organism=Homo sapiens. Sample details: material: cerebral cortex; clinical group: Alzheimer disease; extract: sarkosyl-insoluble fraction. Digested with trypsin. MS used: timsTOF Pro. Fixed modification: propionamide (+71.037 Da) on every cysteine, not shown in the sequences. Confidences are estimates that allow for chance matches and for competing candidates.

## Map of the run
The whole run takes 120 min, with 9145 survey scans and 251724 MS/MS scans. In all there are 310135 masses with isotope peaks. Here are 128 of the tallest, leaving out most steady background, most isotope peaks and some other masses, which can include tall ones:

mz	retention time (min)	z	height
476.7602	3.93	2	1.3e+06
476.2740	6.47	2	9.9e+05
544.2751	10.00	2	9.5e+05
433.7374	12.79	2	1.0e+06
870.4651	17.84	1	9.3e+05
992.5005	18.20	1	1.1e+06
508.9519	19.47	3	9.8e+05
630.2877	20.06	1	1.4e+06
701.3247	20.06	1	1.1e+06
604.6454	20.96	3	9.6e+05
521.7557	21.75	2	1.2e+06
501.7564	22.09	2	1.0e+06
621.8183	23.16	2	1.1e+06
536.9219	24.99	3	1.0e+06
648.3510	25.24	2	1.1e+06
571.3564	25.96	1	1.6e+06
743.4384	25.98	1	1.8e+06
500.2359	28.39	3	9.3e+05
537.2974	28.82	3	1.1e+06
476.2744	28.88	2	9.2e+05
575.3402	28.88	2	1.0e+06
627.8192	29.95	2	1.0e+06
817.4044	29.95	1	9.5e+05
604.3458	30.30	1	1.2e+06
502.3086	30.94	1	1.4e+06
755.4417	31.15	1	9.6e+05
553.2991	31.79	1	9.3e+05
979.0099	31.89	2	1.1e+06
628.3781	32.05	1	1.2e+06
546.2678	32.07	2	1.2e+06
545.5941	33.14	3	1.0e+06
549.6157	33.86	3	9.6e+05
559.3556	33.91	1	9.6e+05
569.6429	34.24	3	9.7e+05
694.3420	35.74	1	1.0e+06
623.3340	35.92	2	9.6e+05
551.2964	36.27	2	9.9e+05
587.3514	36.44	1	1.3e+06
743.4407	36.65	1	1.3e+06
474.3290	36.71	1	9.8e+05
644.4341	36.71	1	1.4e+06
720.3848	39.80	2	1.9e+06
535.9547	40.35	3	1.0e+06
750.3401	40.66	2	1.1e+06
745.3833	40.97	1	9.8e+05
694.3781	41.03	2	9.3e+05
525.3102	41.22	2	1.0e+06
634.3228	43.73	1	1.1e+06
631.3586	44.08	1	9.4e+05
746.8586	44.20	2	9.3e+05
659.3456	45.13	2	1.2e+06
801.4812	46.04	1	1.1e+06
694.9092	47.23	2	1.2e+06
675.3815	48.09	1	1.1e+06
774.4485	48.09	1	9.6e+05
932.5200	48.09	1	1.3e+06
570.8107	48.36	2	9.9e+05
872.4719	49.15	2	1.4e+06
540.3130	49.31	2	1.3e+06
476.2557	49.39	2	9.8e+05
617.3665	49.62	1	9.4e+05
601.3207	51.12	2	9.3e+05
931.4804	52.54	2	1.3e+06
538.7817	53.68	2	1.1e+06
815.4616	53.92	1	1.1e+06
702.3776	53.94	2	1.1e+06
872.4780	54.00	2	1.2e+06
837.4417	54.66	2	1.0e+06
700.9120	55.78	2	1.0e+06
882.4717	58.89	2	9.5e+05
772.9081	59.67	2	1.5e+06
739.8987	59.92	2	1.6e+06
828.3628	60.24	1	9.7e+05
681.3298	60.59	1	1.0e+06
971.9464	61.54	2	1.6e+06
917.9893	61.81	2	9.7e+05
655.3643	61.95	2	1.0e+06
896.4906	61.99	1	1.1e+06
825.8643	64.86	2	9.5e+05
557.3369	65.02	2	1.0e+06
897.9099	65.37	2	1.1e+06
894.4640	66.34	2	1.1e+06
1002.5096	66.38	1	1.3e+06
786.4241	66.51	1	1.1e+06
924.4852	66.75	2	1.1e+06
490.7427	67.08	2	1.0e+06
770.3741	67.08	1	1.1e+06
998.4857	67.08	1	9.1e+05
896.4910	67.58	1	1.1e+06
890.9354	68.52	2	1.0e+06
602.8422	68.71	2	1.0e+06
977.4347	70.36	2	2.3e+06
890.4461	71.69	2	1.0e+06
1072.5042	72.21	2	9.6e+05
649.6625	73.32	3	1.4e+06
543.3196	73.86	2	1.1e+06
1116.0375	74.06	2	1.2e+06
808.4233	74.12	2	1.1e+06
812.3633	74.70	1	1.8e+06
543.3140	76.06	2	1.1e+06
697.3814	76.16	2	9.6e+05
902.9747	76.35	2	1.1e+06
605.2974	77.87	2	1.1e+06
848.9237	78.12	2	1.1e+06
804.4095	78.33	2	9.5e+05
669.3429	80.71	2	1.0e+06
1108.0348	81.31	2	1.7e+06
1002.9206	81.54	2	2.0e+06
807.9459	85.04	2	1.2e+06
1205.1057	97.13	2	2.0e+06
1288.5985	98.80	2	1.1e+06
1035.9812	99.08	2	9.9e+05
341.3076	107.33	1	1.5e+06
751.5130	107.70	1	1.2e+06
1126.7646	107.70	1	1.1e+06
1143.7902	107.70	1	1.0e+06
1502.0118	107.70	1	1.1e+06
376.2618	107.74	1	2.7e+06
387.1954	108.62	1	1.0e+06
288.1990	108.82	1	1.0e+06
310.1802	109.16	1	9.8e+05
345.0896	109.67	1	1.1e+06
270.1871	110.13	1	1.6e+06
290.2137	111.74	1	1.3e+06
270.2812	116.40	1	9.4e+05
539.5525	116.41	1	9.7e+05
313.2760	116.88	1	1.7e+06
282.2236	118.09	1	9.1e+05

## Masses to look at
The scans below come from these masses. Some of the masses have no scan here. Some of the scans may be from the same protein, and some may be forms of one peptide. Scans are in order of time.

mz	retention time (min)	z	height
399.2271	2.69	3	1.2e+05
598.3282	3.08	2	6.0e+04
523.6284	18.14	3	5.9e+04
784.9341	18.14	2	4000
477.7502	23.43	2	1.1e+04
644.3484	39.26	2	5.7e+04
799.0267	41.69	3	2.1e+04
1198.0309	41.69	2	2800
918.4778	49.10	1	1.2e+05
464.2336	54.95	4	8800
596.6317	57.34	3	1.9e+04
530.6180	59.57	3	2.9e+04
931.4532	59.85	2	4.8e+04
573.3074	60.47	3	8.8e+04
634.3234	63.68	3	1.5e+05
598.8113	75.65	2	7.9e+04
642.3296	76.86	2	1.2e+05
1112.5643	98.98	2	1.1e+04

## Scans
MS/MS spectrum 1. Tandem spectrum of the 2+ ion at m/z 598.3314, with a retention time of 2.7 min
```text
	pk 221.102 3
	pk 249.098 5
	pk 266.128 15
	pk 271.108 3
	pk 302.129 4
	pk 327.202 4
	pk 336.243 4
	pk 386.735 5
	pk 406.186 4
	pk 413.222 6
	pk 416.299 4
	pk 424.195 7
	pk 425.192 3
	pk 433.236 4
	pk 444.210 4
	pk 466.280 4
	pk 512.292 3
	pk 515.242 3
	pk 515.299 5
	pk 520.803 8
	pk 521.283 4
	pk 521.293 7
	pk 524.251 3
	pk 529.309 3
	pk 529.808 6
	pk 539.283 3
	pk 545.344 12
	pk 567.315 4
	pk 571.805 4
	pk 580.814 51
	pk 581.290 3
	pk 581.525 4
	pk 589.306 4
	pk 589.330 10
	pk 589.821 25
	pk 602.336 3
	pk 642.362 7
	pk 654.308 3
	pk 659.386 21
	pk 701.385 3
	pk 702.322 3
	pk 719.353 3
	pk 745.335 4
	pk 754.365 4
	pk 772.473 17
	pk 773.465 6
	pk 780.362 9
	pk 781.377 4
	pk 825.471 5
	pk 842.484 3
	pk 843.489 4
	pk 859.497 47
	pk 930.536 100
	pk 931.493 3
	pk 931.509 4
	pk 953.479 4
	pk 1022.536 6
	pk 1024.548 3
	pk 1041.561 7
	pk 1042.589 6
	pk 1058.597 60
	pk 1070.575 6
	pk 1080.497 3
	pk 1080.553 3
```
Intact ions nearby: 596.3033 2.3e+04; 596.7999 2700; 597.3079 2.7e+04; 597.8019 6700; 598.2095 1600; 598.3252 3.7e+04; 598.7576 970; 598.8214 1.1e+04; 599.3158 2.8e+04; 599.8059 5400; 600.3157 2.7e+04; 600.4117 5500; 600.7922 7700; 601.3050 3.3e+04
What it could be:
#1 HQASINELKR, secure
From: Band 4.1-like protein 1 (EPB41L1, Q9H4G0)
Assigned peaks: 249.098 is b2-NH3, 266.128 is b2, 386.735 is y6²⁺, 406.186 is b4-H2O, 416.299 is y3, 424.195 is b4, 444.210 is int SINE, 520.803 is y9-H2O²⁺, 521.293 is y9-NH3²⁺, 529.808 is y9²⁺, 545.344 is y4, 589.330 is prec-H2O²⁺, 589.821 is prec-NH3²⁺, 642.362 is y5-NH3, 659.386 is y5, 772.473 is y6, 780.362 is b7, 842.484 is y7-NH3, 859.497 is y7, 930.536 is y8, 1041.561 is y9-NH3, 1058.597 is y9

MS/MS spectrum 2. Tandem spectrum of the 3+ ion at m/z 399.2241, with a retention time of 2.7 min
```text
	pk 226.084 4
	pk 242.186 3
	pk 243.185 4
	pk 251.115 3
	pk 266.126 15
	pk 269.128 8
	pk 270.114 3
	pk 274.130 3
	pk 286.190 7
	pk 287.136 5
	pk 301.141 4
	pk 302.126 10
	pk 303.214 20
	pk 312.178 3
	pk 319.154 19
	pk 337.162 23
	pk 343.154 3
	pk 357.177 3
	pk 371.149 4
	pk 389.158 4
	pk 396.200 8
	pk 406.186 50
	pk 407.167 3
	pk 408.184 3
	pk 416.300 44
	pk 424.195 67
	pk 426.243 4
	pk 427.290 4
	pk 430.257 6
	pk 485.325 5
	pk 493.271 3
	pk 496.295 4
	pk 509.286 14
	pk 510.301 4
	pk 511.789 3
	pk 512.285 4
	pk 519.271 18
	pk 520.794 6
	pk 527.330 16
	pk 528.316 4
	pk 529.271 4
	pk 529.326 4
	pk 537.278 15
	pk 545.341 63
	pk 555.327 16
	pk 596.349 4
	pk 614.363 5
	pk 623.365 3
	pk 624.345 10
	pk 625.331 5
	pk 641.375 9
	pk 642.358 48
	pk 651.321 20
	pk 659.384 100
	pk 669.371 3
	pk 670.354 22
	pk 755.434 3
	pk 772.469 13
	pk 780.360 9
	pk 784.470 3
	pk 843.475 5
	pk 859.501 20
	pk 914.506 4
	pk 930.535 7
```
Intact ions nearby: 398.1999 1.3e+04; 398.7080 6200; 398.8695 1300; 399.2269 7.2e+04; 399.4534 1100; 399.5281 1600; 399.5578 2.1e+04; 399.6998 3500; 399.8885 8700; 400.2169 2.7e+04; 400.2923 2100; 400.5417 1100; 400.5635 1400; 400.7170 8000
Same neutral mass as scan 1, at another charge and at about the same time. Recurring here: scan 1's b4, b7, y3, y4, y5, y6, y7 and y8.
What it could be:
#1 HQASINELKR, secure
From: Band 4.1-like protein 1 (EPB41L1, Q9H4G0)
Assigned peaks: 242.186 is int LK, 266.126 is b2, 286.190 is y2-NH3, 287.136 is int QAS, 303.214 is y2, 319.154 is b3-H2O, 337.162 is b3, 357.177 is int INE, 396.200 is a4, 406.186 is b4-H2O, 407.167 is b4-NH3, 416.300 is y3, 424.195 is b4, 430.257 is y7²⁺, 509.286 is a5, 519.271 is b5-H2O, 520.794 is y9-H2O²⁺, 527.330 is y4-H2O, 528.316 is y4-NH3, 537.278 is b5, 545.341 is y4, 641.375 is y5-H2O, 642.358 is y5-NH3, 651.321 is b6, 659.384 is y5, 772.469 is y6, 780.360 is b7, 859.501 is y7, 930.535 is y8

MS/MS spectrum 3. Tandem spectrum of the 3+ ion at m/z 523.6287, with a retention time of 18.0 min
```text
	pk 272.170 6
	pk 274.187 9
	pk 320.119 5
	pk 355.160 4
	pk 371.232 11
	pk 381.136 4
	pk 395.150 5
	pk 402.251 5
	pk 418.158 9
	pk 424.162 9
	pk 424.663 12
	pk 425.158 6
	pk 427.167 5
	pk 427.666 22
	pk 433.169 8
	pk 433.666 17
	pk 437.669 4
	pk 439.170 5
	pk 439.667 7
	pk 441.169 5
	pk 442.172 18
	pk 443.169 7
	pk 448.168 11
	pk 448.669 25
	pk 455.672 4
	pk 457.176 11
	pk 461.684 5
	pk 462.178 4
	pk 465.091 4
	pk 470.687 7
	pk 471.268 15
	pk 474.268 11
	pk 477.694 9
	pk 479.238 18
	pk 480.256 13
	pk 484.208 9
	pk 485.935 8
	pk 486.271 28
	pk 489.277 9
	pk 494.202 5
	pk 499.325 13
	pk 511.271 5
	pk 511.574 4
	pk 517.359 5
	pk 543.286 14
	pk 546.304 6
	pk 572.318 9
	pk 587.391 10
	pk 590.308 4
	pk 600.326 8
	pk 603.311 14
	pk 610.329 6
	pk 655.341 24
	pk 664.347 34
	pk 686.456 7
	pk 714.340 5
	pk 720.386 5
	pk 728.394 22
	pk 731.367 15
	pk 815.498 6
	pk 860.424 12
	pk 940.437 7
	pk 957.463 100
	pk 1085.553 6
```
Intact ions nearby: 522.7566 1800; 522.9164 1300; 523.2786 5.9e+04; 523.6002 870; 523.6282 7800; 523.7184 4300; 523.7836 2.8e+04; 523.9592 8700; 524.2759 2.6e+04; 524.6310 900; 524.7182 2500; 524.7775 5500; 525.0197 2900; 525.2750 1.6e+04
What it could be:
#1 IKELKPEQETTPR, secure
From: Band 4.1-like protein 1 (EPB41L1, Q9H4G0)
Assigned peaks: 272.170 is y2, 355.160 is int PEQ, 371.232 is b3, 474.268 is y4, 479.238 is y8²⁺, 484.208 is int PEQE, 485.935 is y12³⁺, 499.325 is int KELK, 543.286 is y9²⁺, 590.308 is b10-NH3²⁺, 603.311 is y5, 655.341 is y11-H2O²⁺, 664.347 is y11²⁺, 714.340 is y6-NH3, 728.394 is y12²⁺, 731.367 is y6, 860.424 is y7, 940.437 is y8-NH3, 957.463 is y8, 1085.553 is y9

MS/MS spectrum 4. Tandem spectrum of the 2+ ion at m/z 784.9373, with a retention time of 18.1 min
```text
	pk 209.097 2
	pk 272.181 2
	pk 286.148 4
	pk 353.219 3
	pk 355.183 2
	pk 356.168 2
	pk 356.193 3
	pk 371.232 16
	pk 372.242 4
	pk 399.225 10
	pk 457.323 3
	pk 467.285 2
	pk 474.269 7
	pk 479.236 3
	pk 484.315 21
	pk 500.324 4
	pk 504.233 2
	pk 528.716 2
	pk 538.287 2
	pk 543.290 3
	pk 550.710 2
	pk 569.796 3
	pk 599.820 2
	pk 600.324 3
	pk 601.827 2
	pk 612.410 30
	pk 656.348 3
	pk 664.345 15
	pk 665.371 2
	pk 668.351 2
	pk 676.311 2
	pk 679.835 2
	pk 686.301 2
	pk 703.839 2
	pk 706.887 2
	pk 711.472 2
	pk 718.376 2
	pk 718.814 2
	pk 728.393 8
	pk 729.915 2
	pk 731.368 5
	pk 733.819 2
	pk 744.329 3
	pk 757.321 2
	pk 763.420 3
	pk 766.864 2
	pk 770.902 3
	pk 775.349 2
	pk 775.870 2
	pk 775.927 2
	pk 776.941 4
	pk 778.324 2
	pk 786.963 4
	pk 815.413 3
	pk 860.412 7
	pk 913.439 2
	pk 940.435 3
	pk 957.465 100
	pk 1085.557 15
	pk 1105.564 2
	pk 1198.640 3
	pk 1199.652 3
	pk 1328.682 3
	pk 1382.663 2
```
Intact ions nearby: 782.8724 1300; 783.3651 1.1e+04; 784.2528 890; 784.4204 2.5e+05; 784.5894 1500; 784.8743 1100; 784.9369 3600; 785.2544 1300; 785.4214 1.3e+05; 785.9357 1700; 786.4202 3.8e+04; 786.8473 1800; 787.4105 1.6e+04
The same neutral mass as scan 3, in a different charge state and at about the same time. Shared peaks include scan 3's y6, y7, y8, y8²⁺, y9, y9²⁺, y11²⁺ and y12²⁺.
What it could be:
#1 IKELKPEQETTPR, secure
From: Band 4.1-like protein 1 (EPB41L1, Q9H4G0)
Assigned peaks: 353.219 is b3-H2O, 356.193 is y3-NH3, 371.232 is b3, 467.285 is b4-NH3, 474.269 is y4, 479.236 is y8²⁺, 484.315 is b4, 543.290 is y9²⁺, 599.820 is y10²⁺, 612.410 is b5, 664.345 is y11²⁺, 686.301 is int PEQETT, 728.393 is y12²⁺, 731.368 is y6, 775.927 is prec-H2O²⁺, 860.412 is y7, 940.435 is y8-NH3, 957.465 is y8, 1085.557 is y9, 1198.640 is y10, 1199.652 is y10 iso1

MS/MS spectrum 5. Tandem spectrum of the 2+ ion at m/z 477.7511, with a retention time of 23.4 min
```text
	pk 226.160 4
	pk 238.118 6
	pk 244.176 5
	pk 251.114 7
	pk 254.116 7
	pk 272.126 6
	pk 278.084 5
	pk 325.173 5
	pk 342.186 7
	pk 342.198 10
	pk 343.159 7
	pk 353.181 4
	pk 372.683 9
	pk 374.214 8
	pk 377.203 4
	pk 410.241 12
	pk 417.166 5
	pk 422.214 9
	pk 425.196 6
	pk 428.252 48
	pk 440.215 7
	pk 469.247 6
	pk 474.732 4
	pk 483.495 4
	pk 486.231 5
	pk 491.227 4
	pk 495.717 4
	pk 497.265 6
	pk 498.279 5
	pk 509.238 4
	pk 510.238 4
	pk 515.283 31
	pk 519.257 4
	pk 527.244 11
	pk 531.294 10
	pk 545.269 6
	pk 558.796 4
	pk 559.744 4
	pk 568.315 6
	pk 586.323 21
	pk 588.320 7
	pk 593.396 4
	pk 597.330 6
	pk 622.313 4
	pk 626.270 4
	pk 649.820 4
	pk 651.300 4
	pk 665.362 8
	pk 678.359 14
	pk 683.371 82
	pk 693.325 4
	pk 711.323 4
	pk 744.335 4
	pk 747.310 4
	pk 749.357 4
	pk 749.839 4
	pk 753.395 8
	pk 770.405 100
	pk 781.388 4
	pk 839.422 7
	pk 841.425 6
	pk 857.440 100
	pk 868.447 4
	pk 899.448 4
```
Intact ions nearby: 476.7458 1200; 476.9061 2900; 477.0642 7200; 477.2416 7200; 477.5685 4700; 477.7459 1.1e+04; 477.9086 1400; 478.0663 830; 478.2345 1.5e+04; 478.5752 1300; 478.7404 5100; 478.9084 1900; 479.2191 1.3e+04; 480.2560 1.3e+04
What it could be:
#1 PSSPASPSPK, secure
From: Band 4.1-like protein 1 (EPB41L1, Q9H4G0)
Assigned peaks: 254.116 is b3-H2O, 272.126 is b3, 342.186 is y7²⁺, 343.159 is int SSPA, 353.181 is int PASP, 410.241 is y4-H2O, 428.252 is y4, 440.215 is b5, 497.265 is y5-H2O, 509.238 is b6-H2O, 515.283 is y5, 527.244 is b6, 568.315 is y6-H2O, 586.323 is y6, 665.362 is y7-H2O, 683.371 is y7, 693.325 is b8-H2O, 711.323 is b8, 770.405 is y8, 839.422 is y9-H2O, 857.440 is y9

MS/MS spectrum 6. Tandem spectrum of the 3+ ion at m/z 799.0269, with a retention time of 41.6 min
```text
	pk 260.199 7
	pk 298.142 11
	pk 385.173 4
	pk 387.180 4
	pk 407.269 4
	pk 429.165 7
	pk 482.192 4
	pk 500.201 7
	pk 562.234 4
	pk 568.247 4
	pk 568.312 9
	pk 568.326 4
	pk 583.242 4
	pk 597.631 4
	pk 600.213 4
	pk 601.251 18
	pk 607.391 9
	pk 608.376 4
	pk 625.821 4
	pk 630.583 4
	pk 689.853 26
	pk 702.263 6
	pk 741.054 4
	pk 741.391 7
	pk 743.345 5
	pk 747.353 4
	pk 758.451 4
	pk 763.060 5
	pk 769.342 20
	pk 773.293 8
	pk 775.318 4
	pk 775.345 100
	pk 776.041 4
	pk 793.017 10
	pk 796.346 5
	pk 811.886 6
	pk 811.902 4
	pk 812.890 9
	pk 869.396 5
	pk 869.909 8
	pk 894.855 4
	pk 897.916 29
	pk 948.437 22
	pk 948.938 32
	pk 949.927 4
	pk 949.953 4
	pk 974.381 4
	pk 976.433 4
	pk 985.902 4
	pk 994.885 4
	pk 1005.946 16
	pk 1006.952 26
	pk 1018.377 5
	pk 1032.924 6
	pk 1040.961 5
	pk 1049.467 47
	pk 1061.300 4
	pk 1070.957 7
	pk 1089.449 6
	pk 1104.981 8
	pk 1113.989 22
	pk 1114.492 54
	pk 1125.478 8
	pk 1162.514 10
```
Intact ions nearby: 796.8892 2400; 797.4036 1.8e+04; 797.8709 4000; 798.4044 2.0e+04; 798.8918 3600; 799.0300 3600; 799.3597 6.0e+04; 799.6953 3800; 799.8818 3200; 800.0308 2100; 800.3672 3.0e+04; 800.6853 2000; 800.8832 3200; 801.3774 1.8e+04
What it could be:
#1 APESDTGDEDQDQERDTVFLK, secure
From: Band 4.1-like protein 1 (EPB41L1, Q9H4G0)
Assigned peaks: 260.199 is y2, 298.142 is b3, 385.173 is b4, 407.269 is y3, 429.165 is int PESD, 482.192 is b5-H2O, 500.201 is b5, 568.312 is y9²⁺, 583.242 is b6-H2O, 601.251 is b6, 607.391 is y5, 625.821 is y10²⁺, 689.853 is y11²⁺, 747.353 is y12²⁺, 773.293 is b8, 775.345 is y20³⁺, 793.017 is prec-H2O³⁺, 811.886 is y13²⁺, 869.396 is y14²⁺, 894.855 is b16²⁺, 897.916 is y15²⁺, 948.437 is y16²⁺, 948.938 is y16²⁺ iso1, 985.902 is b18-H2O²⁺, 994.885 is b18²⁺, 1005.946 is y17²⁺, 1040.961 is y18-NH3²⁺, 1049.467 is y18²⁺, 1104.981 is y19-H2O²⁺, 1113.989 is y19²⁺, 1114.492 is y19²⁺ iso1, 1162.514 is y20²⁺

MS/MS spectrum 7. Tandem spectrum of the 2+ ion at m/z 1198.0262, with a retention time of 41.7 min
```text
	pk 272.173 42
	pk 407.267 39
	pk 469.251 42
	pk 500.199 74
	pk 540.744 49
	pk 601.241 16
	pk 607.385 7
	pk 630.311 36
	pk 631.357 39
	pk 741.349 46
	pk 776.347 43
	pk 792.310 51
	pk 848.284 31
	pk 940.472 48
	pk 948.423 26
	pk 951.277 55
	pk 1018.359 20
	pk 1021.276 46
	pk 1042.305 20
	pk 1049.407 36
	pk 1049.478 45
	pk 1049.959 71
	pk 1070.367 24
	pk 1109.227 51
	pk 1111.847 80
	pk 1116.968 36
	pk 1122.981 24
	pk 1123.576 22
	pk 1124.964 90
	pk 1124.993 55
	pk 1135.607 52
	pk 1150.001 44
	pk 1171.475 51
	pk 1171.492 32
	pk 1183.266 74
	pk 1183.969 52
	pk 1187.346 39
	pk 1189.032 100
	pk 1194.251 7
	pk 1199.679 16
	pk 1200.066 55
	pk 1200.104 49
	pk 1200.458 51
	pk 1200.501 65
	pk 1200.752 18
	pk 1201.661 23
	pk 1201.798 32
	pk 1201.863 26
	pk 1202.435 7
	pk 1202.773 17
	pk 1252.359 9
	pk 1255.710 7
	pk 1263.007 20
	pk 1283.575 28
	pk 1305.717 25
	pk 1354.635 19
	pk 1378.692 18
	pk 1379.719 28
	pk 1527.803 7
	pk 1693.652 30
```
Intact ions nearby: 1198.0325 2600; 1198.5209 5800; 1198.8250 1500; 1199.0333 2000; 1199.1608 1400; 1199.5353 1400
Same neutral mass as scan 6, at another charge and at about the same time. Shared peaks include that scan's b5, b6, y3, y5, y16²⁺ and y18²⁺.
What it could be:
#1 APESDTGDEDQDQERDTVFLK, probable
From: Band 4.1-like protein 1 (EPB41L1, Q9H4G0)
Assigned peaks: 407.267 is y3, 500.199 is b5, 601.241 is b6, 607.385 is y5, 948.423 is y16²⁺, 1049.478 is y18²⁺, 1124.964 is b20²⁺, 1135.607 is y9, 1189.032 is prec-H2O²⁺, 1378.692 is y11

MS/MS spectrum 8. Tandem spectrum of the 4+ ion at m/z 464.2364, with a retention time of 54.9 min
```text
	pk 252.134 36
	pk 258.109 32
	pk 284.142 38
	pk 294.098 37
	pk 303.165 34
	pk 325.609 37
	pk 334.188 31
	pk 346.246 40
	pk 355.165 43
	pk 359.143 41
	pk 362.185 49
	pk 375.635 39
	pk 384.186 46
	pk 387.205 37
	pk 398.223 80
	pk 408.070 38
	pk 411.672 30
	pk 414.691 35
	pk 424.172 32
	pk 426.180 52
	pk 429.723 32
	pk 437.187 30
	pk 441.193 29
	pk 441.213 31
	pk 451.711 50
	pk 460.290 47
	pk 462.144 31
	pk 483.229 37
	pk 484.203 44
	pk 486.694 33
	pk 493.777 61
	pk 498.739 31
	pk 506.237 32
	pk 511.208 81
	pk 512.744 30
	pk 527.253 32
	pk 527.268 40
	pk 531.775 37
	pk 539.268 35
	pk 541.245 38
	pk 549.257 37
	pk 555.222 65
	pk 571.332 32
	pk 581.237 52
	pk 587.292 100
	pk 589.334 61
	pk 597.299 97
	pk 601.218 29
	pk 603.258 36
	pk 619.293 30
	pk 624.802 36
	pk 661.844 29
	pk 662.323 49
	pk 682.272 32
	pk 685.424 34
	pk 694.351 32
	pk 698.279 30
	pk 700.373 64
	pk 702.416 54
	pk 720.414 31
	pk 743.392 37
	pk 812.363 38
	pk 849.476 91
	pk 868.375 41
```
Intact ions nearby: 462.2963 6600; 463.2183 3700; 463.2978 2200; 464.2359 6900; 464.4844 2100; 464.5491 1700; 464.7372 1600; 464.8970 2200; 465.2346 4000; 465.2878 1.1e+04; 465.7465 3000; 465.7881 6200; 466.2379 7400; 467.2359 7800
What it could be:
#1 GMT[-18.0106]PGEAEIHFLENAKK, uncertain
#2 GMTPGEAE[-18.0106]IHFLENAKK, outside chance
#3 GMTPGE[-18.0106]AEIHFLENAKK, outside chance
The peaks do not settle the modification site.
From: Band 4.1-like protein 1 (EPB41L1, Q9H4G0)
Assigned peaks under the best match: 258.109 is int GEA, 346.246 is y3, 355.165 is int PGEA, 398.223 is int IHF, 426.180 is b5, 460.290 is y4, 484.203 is int PGEAE, 493.777 is y8²⁺, 555.222 is b6, 589.334 is y5, 702.416 is y6, 743.392 is y13²⁺, 849.476 is y7, 868.375 is b9

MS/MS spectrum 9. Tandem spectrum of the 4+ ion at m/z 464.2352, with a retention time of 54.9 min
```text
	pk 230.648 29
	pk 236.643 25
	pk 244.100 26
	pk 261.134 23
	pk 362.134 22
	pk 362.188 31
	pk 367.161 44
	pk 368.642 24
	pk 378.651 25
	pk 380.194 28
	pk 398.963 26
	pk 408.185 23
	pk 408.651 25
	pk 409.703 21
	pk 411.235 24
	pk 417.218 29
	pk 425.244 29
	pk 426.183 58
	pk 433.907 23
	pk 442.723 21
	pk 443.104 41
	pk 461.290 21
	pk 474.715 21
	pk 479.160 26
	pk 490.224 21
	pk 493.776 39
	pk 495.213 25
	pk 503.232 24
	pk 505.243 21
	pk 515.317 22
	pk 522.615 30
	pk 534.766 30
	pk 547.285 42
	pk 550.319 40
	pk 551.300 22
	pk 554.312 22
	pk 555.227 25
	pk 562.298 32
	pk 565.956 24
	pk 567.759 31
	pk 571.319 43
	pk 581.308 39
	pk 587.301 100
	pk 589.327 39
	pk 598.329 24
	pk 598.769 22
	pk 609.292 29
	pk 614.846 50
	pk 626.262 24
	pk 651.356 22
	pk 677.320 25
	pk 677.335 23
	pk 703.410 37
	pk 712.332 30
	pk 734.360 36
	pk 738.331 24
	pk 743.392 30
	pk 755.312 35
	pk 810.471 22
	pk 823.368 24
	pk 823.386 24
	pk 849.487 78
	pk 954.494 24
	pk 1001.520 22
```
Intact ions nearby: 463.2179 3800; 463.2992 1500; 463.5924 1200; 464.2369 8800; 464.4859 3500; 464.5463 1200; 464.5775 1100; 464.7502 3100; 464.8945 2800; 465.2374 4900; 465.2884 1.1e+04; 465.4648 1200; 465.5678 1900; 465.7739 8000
What it could be:
#1 GMT[-18.0106]PGEAEIHFLENAKK, favoured
#2 GMTPGE[-18.0106]AEIHFLENAKK, outside chance
The peaks do not settle the modification site.
From: Band 4.1-like protein 1 (EPB41L1, Q9H4G0)
Assigned peaks under the best match: 230.648 is y4²⁺, 367.161 is int T[-18.0106]PGE, 380.194 is int EIH, 425.244 is y7²⁺, 426.183 is b5, 433.907 is y11³⁺, 493.776 is y8²⁺, 503.232 is b10²⁺, 550.319 is y9²⁺, 555.227 is b6, 567.759 is b11-H2O²⁺, 571.319 is y5-H2O, 589.327 is y5, 614.846 is y10²⁺, 626.262 is b7, 743.392 is y13²⁺, 755.312 is b8, 849.487 is y7

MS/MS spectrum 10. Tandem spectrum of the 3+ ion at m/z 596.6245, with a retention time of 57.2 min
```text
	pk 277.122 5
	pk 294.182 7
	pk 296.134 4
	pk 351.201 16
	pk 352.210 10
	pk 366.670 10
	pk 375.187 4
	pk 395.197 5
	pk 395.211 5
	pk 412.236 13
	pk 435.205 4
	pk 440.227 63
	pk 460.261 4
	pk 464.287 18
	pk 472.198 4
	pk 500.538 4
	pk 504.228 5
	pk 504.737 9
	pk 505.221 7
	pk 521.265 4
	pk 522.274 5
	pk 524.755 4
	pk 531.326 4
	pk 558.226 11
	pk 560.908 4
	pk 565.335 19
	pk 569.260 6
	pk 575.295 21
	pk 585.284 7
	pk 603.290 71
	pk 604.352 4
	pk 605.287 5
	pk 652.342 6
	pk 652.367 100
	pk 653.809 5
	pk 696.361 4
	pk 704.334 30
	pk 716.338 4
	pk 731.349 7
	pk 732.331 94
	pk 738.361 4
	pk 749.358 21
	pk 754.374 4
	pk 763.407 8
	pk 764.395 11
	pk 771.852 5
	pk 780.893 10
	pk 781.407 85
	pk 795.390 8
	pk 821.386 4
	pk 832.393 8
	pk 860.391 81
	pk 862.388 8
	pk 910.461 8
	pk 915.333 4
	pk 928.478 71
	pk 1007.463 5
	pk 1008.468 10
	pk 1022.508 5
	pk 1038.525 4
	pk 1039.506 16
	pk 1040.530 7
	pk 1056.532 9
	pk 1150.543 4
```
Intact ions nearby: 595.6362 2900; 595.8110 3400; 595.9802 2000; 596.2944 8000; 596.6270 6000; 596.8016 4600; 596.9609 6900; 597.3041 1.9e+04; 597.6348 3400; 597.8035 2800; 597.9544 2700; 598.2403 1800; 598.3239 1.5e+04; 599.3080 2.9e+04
What it could be:
#1 RPGEYEQFESTIGFK, secure
From: Band 4.1-like protein 1 (EPB41L1, Q9H4G0)
Assigned peaks: 294.182 is y2, 351.201 is y3, 366.670 is b6²⁺, 440.227 is b4, 464.287 is y4, 504.228 is b8²⁺, 565.335 is y5, 575.295 is a5, 585.284 is b5-H2O, 603.290 is b5, 652.367 is y6, 704.334 is a6, 732.331 is b6, 781.407 is y7, 821.386 is b14²⁺, 832.393 is a7, 860.391 is b7, 910.461 is y8-H2O, 928.478 is y8, 1007.463 is b8, 1038.525 is y9-H2O, 1039.506 is y9-NH3, 1056.532 is y9

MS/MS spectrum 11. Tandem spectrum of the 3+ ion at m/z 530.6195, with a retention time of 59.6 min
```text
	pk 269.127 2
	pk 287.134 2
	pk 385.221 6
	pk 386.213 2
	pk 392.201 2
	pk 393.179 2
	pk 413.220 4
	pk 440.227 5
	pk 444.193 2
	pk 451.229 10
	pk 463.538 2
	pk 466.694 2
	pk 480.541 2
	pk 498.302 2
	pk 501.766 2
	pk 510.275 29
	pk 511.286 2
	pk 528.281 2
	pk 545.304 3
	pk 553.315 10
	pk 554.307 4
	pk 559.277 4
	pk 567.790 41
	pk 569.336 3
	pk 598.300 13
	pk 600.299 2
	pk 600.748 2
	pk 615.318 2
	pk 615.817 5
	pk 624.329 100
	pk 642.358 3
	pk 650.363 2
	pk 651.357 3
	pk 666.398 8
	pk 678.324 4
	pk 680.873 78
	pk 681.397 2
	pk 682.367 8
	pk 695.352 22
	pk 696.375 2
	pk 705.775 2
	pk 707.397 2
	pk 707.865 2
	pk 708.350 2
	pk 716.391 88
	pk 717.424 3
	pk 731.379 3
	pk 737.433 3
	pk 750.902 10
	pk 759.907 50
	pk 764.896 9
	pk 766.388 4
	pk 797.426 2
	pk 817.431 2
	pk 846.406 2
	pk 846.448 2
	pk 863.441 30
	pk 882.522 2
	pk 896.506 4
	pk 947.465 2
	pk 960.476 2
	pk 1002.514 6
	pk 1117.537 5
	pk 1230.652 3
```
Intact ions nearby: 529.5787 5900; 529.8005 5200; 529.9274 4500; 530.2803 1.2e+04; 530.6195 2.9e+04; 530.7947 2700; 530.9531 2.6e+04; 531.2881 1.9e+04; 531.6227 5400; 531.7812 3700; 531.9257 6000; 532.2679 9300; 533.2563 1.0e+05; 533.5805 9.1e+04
What it could be:
#1 ASALIDRPAPFFER, secure
From: Band 4.1-like protein 1 (EPB41L1, Q9H4G0)
Assigned peaks: 287.134 is y2-NH3, 385.221 is int IDR, 413.220 is int PAPF, 440.227 is int DRPA, 451.229 is y3, 498.302 is int LIDR, 501.766 is y8-NH3²⁺, 510.275 is y8²⁺, 559.277 is y9-NH3²⁺, 567.790 is y9²⁺, 598.300 is y4, 615.817 is y10-NH3²⁺, 624.329 is y10²⁺, 678.324 is y5-NH3, 680.873 is y11²⁺, 695.352 is y5, 716.391 is y12²⁺, 750.902 is y13-H2O²⁺, 759.907 is y13²⁺, 766.388 is y6, 846.406 is y7-NH3, 863.441 is y7, 1002.514 is y8-NH3, 1117.537 is y9-NH3

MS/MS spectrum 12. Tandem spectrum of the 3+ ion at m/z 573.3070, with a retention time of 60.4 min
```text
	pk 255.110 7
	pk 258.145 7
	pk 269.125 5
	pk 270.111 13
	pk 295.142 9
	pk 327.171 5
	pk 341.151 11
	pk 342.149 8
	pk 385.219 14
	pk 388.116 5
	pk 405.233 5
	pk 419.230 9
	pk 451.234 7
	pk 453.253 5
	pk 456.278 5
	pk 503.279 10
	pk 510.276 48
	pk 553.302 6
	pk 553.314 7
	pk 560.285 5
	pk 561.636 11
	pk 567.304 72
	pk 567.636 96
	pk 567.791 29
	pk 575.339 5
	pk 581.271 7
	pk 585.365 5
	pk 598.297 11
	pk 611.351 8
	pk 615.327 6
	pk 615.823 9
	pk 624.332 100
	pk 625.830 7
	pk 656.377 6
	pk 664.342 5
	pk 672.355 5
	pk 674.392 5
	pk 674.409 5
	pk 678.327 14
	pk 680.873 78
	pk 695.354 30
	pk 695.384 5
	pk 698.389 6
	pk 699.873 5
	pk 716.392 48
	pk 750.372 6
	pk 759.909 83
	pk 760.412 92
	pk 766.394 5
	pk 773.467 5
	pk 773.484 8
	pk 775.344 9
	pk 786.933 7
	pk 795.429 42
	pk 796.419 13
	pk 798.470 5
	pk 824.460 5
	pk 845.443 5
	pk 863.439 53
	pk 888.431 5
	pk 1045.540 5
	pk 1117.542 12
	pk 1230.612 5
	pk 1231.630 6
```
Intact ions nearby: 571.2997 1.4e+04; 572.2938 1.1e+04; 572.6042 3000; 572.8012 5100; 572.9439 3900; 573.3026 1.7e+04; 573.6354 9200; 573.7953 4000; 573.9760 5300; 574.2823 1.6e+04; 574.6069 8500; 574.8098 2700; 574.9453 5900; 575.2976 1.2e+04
Relative to scan 11, this peptide measures about 128.06 Da heavier. Shared peaks include that scan's y6, y7, y8²⁺, y9²⁺, y10²⁺, y11²⁺, y12²⁺ and y13²⁺.
What it could be:
#1 QASALIDRPAPFFER, secure
From: Band 4.1-like protein 1 (EPB41L1, Q9H4G0)
Assigned peaks: 269.125 is b3-H2O, 270.111 is b3-NH3, 385.219 is int IDR, 419.230 is b8-H2O²⁺, 451.234 is y3, 503.279 is b10-H2O²⁺, 510.276 is y8²⁺, 560.285 is int PAPFF, 567.304 is prec-H2O³⁺, 567.636 is prec-NH3³⁺, 567.791 is y9²⁺, 581.271 is y4-NH3, 598.297 is y4, 615.327 is y10-H2O²⁺, 615.823 is y10-NH3²⁺, 624.332 is y10²⁺, 625.830 is b12-NH3²⁺, 672.355 is y11-NH3²⁺, 678.327 is y5-NH3, 680.873 is y11²⁺, 695.354 is y5, 716.392 is y12²⁺, 759.909 is y13²⁺, 760.412 is y13²⁺ iso1, 766.394 is y6, 795.429 is y14²⁺, 863.439 is y7, 1117.542 is y9-NH3

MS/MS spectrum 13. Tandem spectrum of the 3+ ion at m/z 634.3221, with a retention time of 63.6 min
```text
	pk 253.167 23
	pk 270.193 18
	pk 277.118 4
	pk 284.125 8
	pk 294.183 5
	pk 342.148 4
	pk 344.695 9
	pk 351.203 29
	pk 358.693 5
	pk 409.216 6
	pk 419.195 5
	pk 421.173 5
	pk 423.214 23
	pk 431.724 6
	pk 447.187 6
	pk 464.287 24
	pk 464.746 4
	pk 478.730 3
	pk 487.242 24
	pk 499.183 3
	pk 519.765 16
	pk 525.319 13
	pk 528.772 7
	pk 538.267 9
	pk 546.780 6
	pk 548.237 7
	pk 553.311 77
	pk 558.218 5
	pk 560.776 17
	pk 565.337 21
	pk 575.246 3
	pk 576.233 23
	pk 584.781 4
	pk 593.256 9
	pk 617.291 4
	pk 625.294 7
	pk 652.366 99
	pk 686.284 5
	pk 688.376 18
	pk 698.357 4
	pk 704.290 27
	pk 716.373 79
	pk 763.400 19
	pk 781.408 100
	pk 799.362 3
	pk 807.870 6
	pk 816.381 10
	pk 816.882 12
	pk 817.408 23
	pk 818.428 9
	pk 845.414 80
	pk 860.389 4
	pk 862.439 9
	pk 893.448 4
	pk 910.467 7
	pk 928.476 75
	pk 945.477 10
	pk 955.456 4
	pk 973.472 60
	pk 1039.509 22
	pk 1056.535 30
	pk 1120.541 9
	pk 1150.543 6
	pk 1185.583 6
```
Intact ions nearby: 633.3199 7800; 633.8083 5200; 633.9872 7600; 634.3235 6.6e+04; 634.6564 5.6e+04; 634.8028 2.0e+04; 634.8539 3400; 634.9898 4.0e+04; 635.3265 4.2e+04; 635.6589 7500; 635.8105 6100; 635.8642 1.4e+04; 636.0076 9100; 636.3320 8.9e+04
Relative to scan 10, the neutral mass is about 113.09 Da heavier. Recurring here: scan 10's y2, y3, y4, y5, y6, y7, y8 and y9. Shifted by that mass, divided by the ion's charge: scan 10's b4 to 553.311 (b5 here), b5 to 716.373 (b6 here), b6 to 845.414 (b7 here), b6²⁺ to 423.214 (b7²⁺ here), b7 to 973.472 (b8 here).
What it could be:
#1 IRPGEYEQFESTIGFK, secure
From: Band 4.1-like protein 1 (EPB41L1, Q9H4G0)
Assigned peaks: 253.167 is b2-NH3, 270.193 is b2, 277.118 is int FE, 284.125 is int PGE, 294.183 is y2, 351.203 is y3, 358.693 is b6²⁺, 421.173 is int YEQ, 423.214 is b7²⁺, 447.187 is int PGEY, 464.287 is y4, 464.746 is y8²⁺, 478.730 is b8-NH3²⁺, 487.242 is b8²⁺, 519.765 is y9-H2O²⁺, 528.772 is y9²⁺, 553.311 is b5, 560.776 is b9²⁺, 565.337 is y5, 576.233 is int PGEYE, 584.781 is y10-NH3²⁺, 625.294 is b10²⁺, 652.366 is y6, 688.376 is a6, 698.357 is b6-H2O, 704.290 is int PGEYEQ, 716.373 is b6, 763.400 is y7-H2O, 781.408 is y7, 807.870 is y14-NH3²⁺, 816.381 is y14²⁺, 816.882 is y14²⁺ iso1, 845.414 is b7, 910.467 is y8-H2O, 928.476 is y8, 945.477 is a8, 955.456 is b8-H2O, 973.472 is b8, 1039.509 is y9-NH3, 1056.535 is y9, 1120.541 is b9, 1185.583 is y10

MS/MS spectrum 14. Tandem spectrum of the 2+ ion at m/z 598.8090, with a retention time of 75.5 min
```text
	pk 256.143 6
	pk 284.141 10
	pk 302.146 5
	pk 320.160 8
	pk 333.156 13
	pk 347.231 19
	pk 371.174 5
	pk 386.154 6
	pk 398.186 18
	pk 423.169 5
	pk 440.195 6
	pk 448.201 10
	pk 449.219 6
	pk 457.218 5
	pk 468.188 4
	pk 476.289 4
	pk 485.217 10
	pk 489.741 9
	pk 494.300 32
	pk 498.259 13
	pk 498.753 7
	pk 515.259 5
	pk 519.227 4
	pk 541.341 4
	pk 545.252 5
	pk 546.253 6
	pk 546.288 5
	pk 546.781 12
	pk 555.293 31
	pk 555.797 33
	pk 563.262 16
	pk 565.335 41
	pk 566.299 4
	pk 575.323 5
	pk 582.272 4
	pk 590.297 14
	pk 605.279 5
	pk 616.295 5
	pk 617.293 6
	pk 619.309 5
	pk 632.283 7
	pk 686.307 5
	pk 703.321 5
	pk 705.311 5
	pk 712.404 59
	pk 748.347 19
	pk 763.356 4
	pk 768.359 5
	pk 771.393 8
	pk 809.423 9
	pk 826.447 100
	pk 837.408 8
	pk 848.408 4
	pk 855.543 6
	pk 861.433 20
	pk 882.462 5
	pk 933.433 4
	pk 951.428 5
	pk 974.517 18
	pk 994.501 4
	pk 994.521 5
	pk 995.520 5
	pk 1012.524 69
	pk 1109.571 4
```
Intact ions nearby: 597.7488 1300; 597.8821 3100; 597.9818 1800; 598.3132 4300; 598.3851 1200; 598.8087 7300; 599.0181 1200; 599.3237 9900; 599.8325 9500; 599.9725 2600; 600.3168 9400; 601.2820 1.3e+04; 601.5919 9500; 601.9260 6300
What it could be:
#1 SPWNFAFTVK, secure
From: Band 4.1-like protein 1 (EPB41L1, Q9H4G0)
Assigned peaks: 256.143 is int PW-CO, 284.141 is int PW, 320.160 is int AFT, 333.156 is int NFA, 347.231 is y3, 371.174 is b3, 398.186 is int PWN, 448.201 is int WNF, 457.218 is a4, 468.188 is b4-NH3, 476.289 is y4-H2O, 485.217 is b4, 494.300 is y4, 498.259 is y8-NH3²⁺, 545.252 is int PWNF, 546.288 is y9-H2O²⁺, 546.781 is y9-NH3²⁺, 555.293 is y9²⁺, 555.797 is y9²⁺ iso1, 565.335 is y5, 590.297 is prec-NH3²⁺, 632.283 is b5, 703.321 is b6, 712.404 is y6, 763.356 is int PWNFAF, 809.423 is y7-NH3, 826.447 is y7, 933.433 is b8-H2O, 951.428 is b8, 994.521 is y8-H2O, 995.520 is y8-H2O iso1, 1012.524 is y8, 1109.571 is y9

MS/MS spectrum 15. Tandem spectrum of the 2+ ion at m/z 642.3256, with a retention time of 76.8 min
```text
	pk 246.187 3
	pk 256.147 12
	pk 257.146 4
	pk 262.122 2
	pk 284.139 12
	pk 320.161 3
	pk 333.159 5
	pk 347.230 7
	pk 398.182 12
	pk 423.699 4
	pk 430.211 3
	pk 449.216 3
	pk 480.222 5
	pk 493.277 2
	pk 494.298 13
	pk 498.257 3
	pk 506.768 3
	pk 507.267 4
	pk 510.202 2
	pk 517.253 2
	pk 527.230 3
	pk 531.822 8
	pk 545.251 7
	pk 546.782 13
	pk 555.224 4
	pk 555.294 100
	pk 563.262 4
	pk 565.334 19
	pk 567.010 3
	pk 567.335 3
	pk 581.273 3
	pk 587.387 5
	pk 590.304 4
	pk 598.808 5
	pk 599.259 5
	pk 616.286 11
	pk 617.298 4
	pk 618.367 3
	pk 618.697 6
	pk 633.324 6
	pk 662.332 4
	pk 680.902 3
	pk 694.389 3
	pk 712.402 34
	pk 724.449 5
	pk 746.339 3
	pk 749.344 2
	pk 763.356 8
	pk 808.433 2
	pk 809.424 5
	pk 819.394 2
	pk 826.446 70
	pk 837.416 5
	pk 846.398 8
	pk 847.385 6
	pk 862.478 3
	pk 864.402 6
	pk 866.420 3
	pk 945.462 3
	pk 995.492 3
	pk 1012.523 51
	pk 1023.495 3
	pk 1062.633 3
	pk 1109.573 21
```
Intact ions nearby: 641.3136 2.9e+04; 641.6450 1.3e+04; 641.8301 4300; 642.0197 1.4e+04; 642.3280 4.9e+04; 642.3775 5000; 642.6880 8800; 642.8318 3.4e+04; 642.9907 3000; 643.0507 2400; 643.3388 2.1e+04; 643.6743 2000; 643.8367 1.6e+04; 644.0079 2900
Compared with scan 14, this peptide measures about 87.03 Da heavier. The peaks in common include that scan's y3, y4, y5, y6, y7, y8, y9 and y9²⁺.
What it could be:
#1 SSPWNFAFTVK, secure
From: Band 4.1-like protein 1 (EPB41L1, Q9H4G0)
Assigned peaks: 256.147 is int PW-CO, 284.139 is int PW, 320.161 is int AFT, 333.159 is int NFA, 347.230 is y3, 398.182 is int PWN, 480.222 is int NFAF, 494.298 is y4, 498.257 is y8-NH3²⁺, 506.768 is y8²⁺, 507.267 is y8²⁺ iso1, 545.251 is int PWNF, 546.782 is y9-NH3²⁺, 555.224 is b5-NH3, 555.294 is y9²⁺, 565.334 is y5, 590.304 is y10-NH3²⁺, 598.808 is y10²⁺, 616.286 is int PWNFA, 633.324 is prec-H2O²⁺, 694.389 is y6-H2O, 712.402 is y6, 763.356 is int PWNFAF, 808.433 is y7-H2O, 809.424 is y7-NH3, 826.446 is y7, 995.492 is y8-NH3, 1012.523 is y8, 1109.573 is y9
Looks chimeric with: APGPGLAQGLPQLHSLVLR (3+, m/z 642.04): 493.277 is b6, 587.387 is y5, 724.449 is y6, 862.478 is b10

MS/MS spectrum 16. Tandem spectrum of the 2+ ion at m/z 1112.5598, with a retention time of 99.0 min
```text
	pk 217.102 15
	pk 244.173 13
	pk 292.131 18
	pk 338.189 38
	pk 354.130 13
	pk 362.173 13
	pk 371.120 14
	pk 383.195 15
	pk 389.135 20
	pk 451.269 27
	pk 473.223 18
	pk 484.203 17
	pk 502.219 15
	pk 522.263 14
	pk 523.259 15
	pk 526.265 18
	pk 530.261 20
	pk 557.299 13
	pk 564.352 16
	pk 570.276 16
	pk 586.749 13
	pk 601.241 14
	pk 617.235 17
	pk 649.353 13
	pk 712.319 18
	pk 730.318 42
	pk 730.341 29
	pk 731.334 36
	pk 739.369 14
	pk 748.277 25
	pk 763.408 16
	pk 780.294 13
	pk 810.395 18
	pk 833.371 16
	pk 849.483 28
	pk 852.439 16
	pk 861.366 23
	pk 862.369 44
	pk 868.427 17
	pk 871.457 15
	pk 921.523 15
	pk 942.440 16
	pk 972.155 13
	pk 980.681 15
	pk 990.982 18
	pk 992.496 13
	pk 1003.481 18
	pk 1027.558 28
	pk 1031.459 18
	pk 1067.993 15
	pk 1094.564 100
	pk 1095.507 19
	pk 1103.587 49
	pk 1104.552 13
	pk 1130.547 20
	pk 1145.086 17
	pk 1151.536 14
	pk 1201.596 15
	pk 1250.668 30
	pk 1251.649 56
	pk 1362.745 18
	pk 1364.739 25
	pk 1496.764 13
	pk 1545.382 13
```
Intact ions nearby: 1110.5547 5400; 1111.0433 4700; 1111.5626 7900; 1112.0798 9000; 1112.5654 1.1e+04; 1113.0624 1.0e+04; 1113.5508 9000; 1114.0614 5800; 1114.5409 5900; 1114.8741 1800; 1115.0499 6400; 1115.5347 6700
What it could be:
#1 DSEGIDIMLGVCAN[+0.9840]GLLIYR, probable
From: Band 4.1-like protein 1 (EPB41L1, Q9H4G0)
Assigned peaks: 338.189 is y2, 371.120 is b4-H2O, 389.135 is b4, 451.269 is y3, 484.203 is b5-H2O, 502.219 is b5, 564.352 is y4, 617.235 is b6, 712.319 is b7-H2O, 730.318 is b7, 739.369 is y13-NH3²⁺, 833.371 is a8, 849.483 is y7, 861.366 is b8, 1003.481 is a10, 1031.459 is b10, 1094.564 is y9, 1130.547 is b11, 1250.668 is y11

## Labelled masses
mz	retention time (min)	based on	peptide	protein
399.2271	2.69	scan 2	HQASINELKR	EPB41L1
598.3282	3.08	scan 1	HQASINELKR	EPB41L1
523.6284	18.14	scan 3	IKELKPEQETTPR	EPB41L1
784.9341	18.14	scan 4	IKELKPEQETTPR	EPB41L1
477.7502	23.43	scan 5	PSSPASPSPK	EPB41L1
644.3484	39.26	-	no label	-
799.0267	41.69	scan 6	APESDTGDEDQDQERDTVFLK	EPB41L1
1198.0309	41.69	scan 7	APESDTGDEDQDQERDTVFLK	EPB41L1
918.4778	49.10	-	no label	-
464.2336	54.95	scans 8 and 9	GMT[-18.0106]PGEAEIHFLENAKK (site uncertain)	EPB41L1
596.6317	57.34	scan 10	RPGEYEQFESTIGFK	EPB41L1
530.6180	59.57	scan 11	ASALIDRPAPFFER	EPB41L1
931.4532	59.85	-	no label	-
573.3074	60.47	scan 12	QASALIDRPAPFFER	EPB41L1
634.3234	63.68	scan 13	IRPGEYEQFESTIGFK	EPB41L1
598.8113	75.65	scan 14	SPWNFAFTVK	EPB41L1
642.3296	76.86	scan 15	SSPWNFAFTVK	EPB41L1
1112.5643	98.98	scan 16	DSEGIDIMLGVCAN[+0.9840]GLLIYR	EPB41L1

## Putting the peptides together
- Scans 1, 2, 3, 4, 5, 6, 7, 8, 9, 10, 11, 12, 13, 14, 15 and 16: 12 peptides of Band 4.1-like protein 1 (EPB41L1, Q9H4G0). These scans cover residues 164-174, 263-279, 292-311, 338-353, 405-419, 479-491, 507-516, 539-548 and 575-595 of its 881 residues.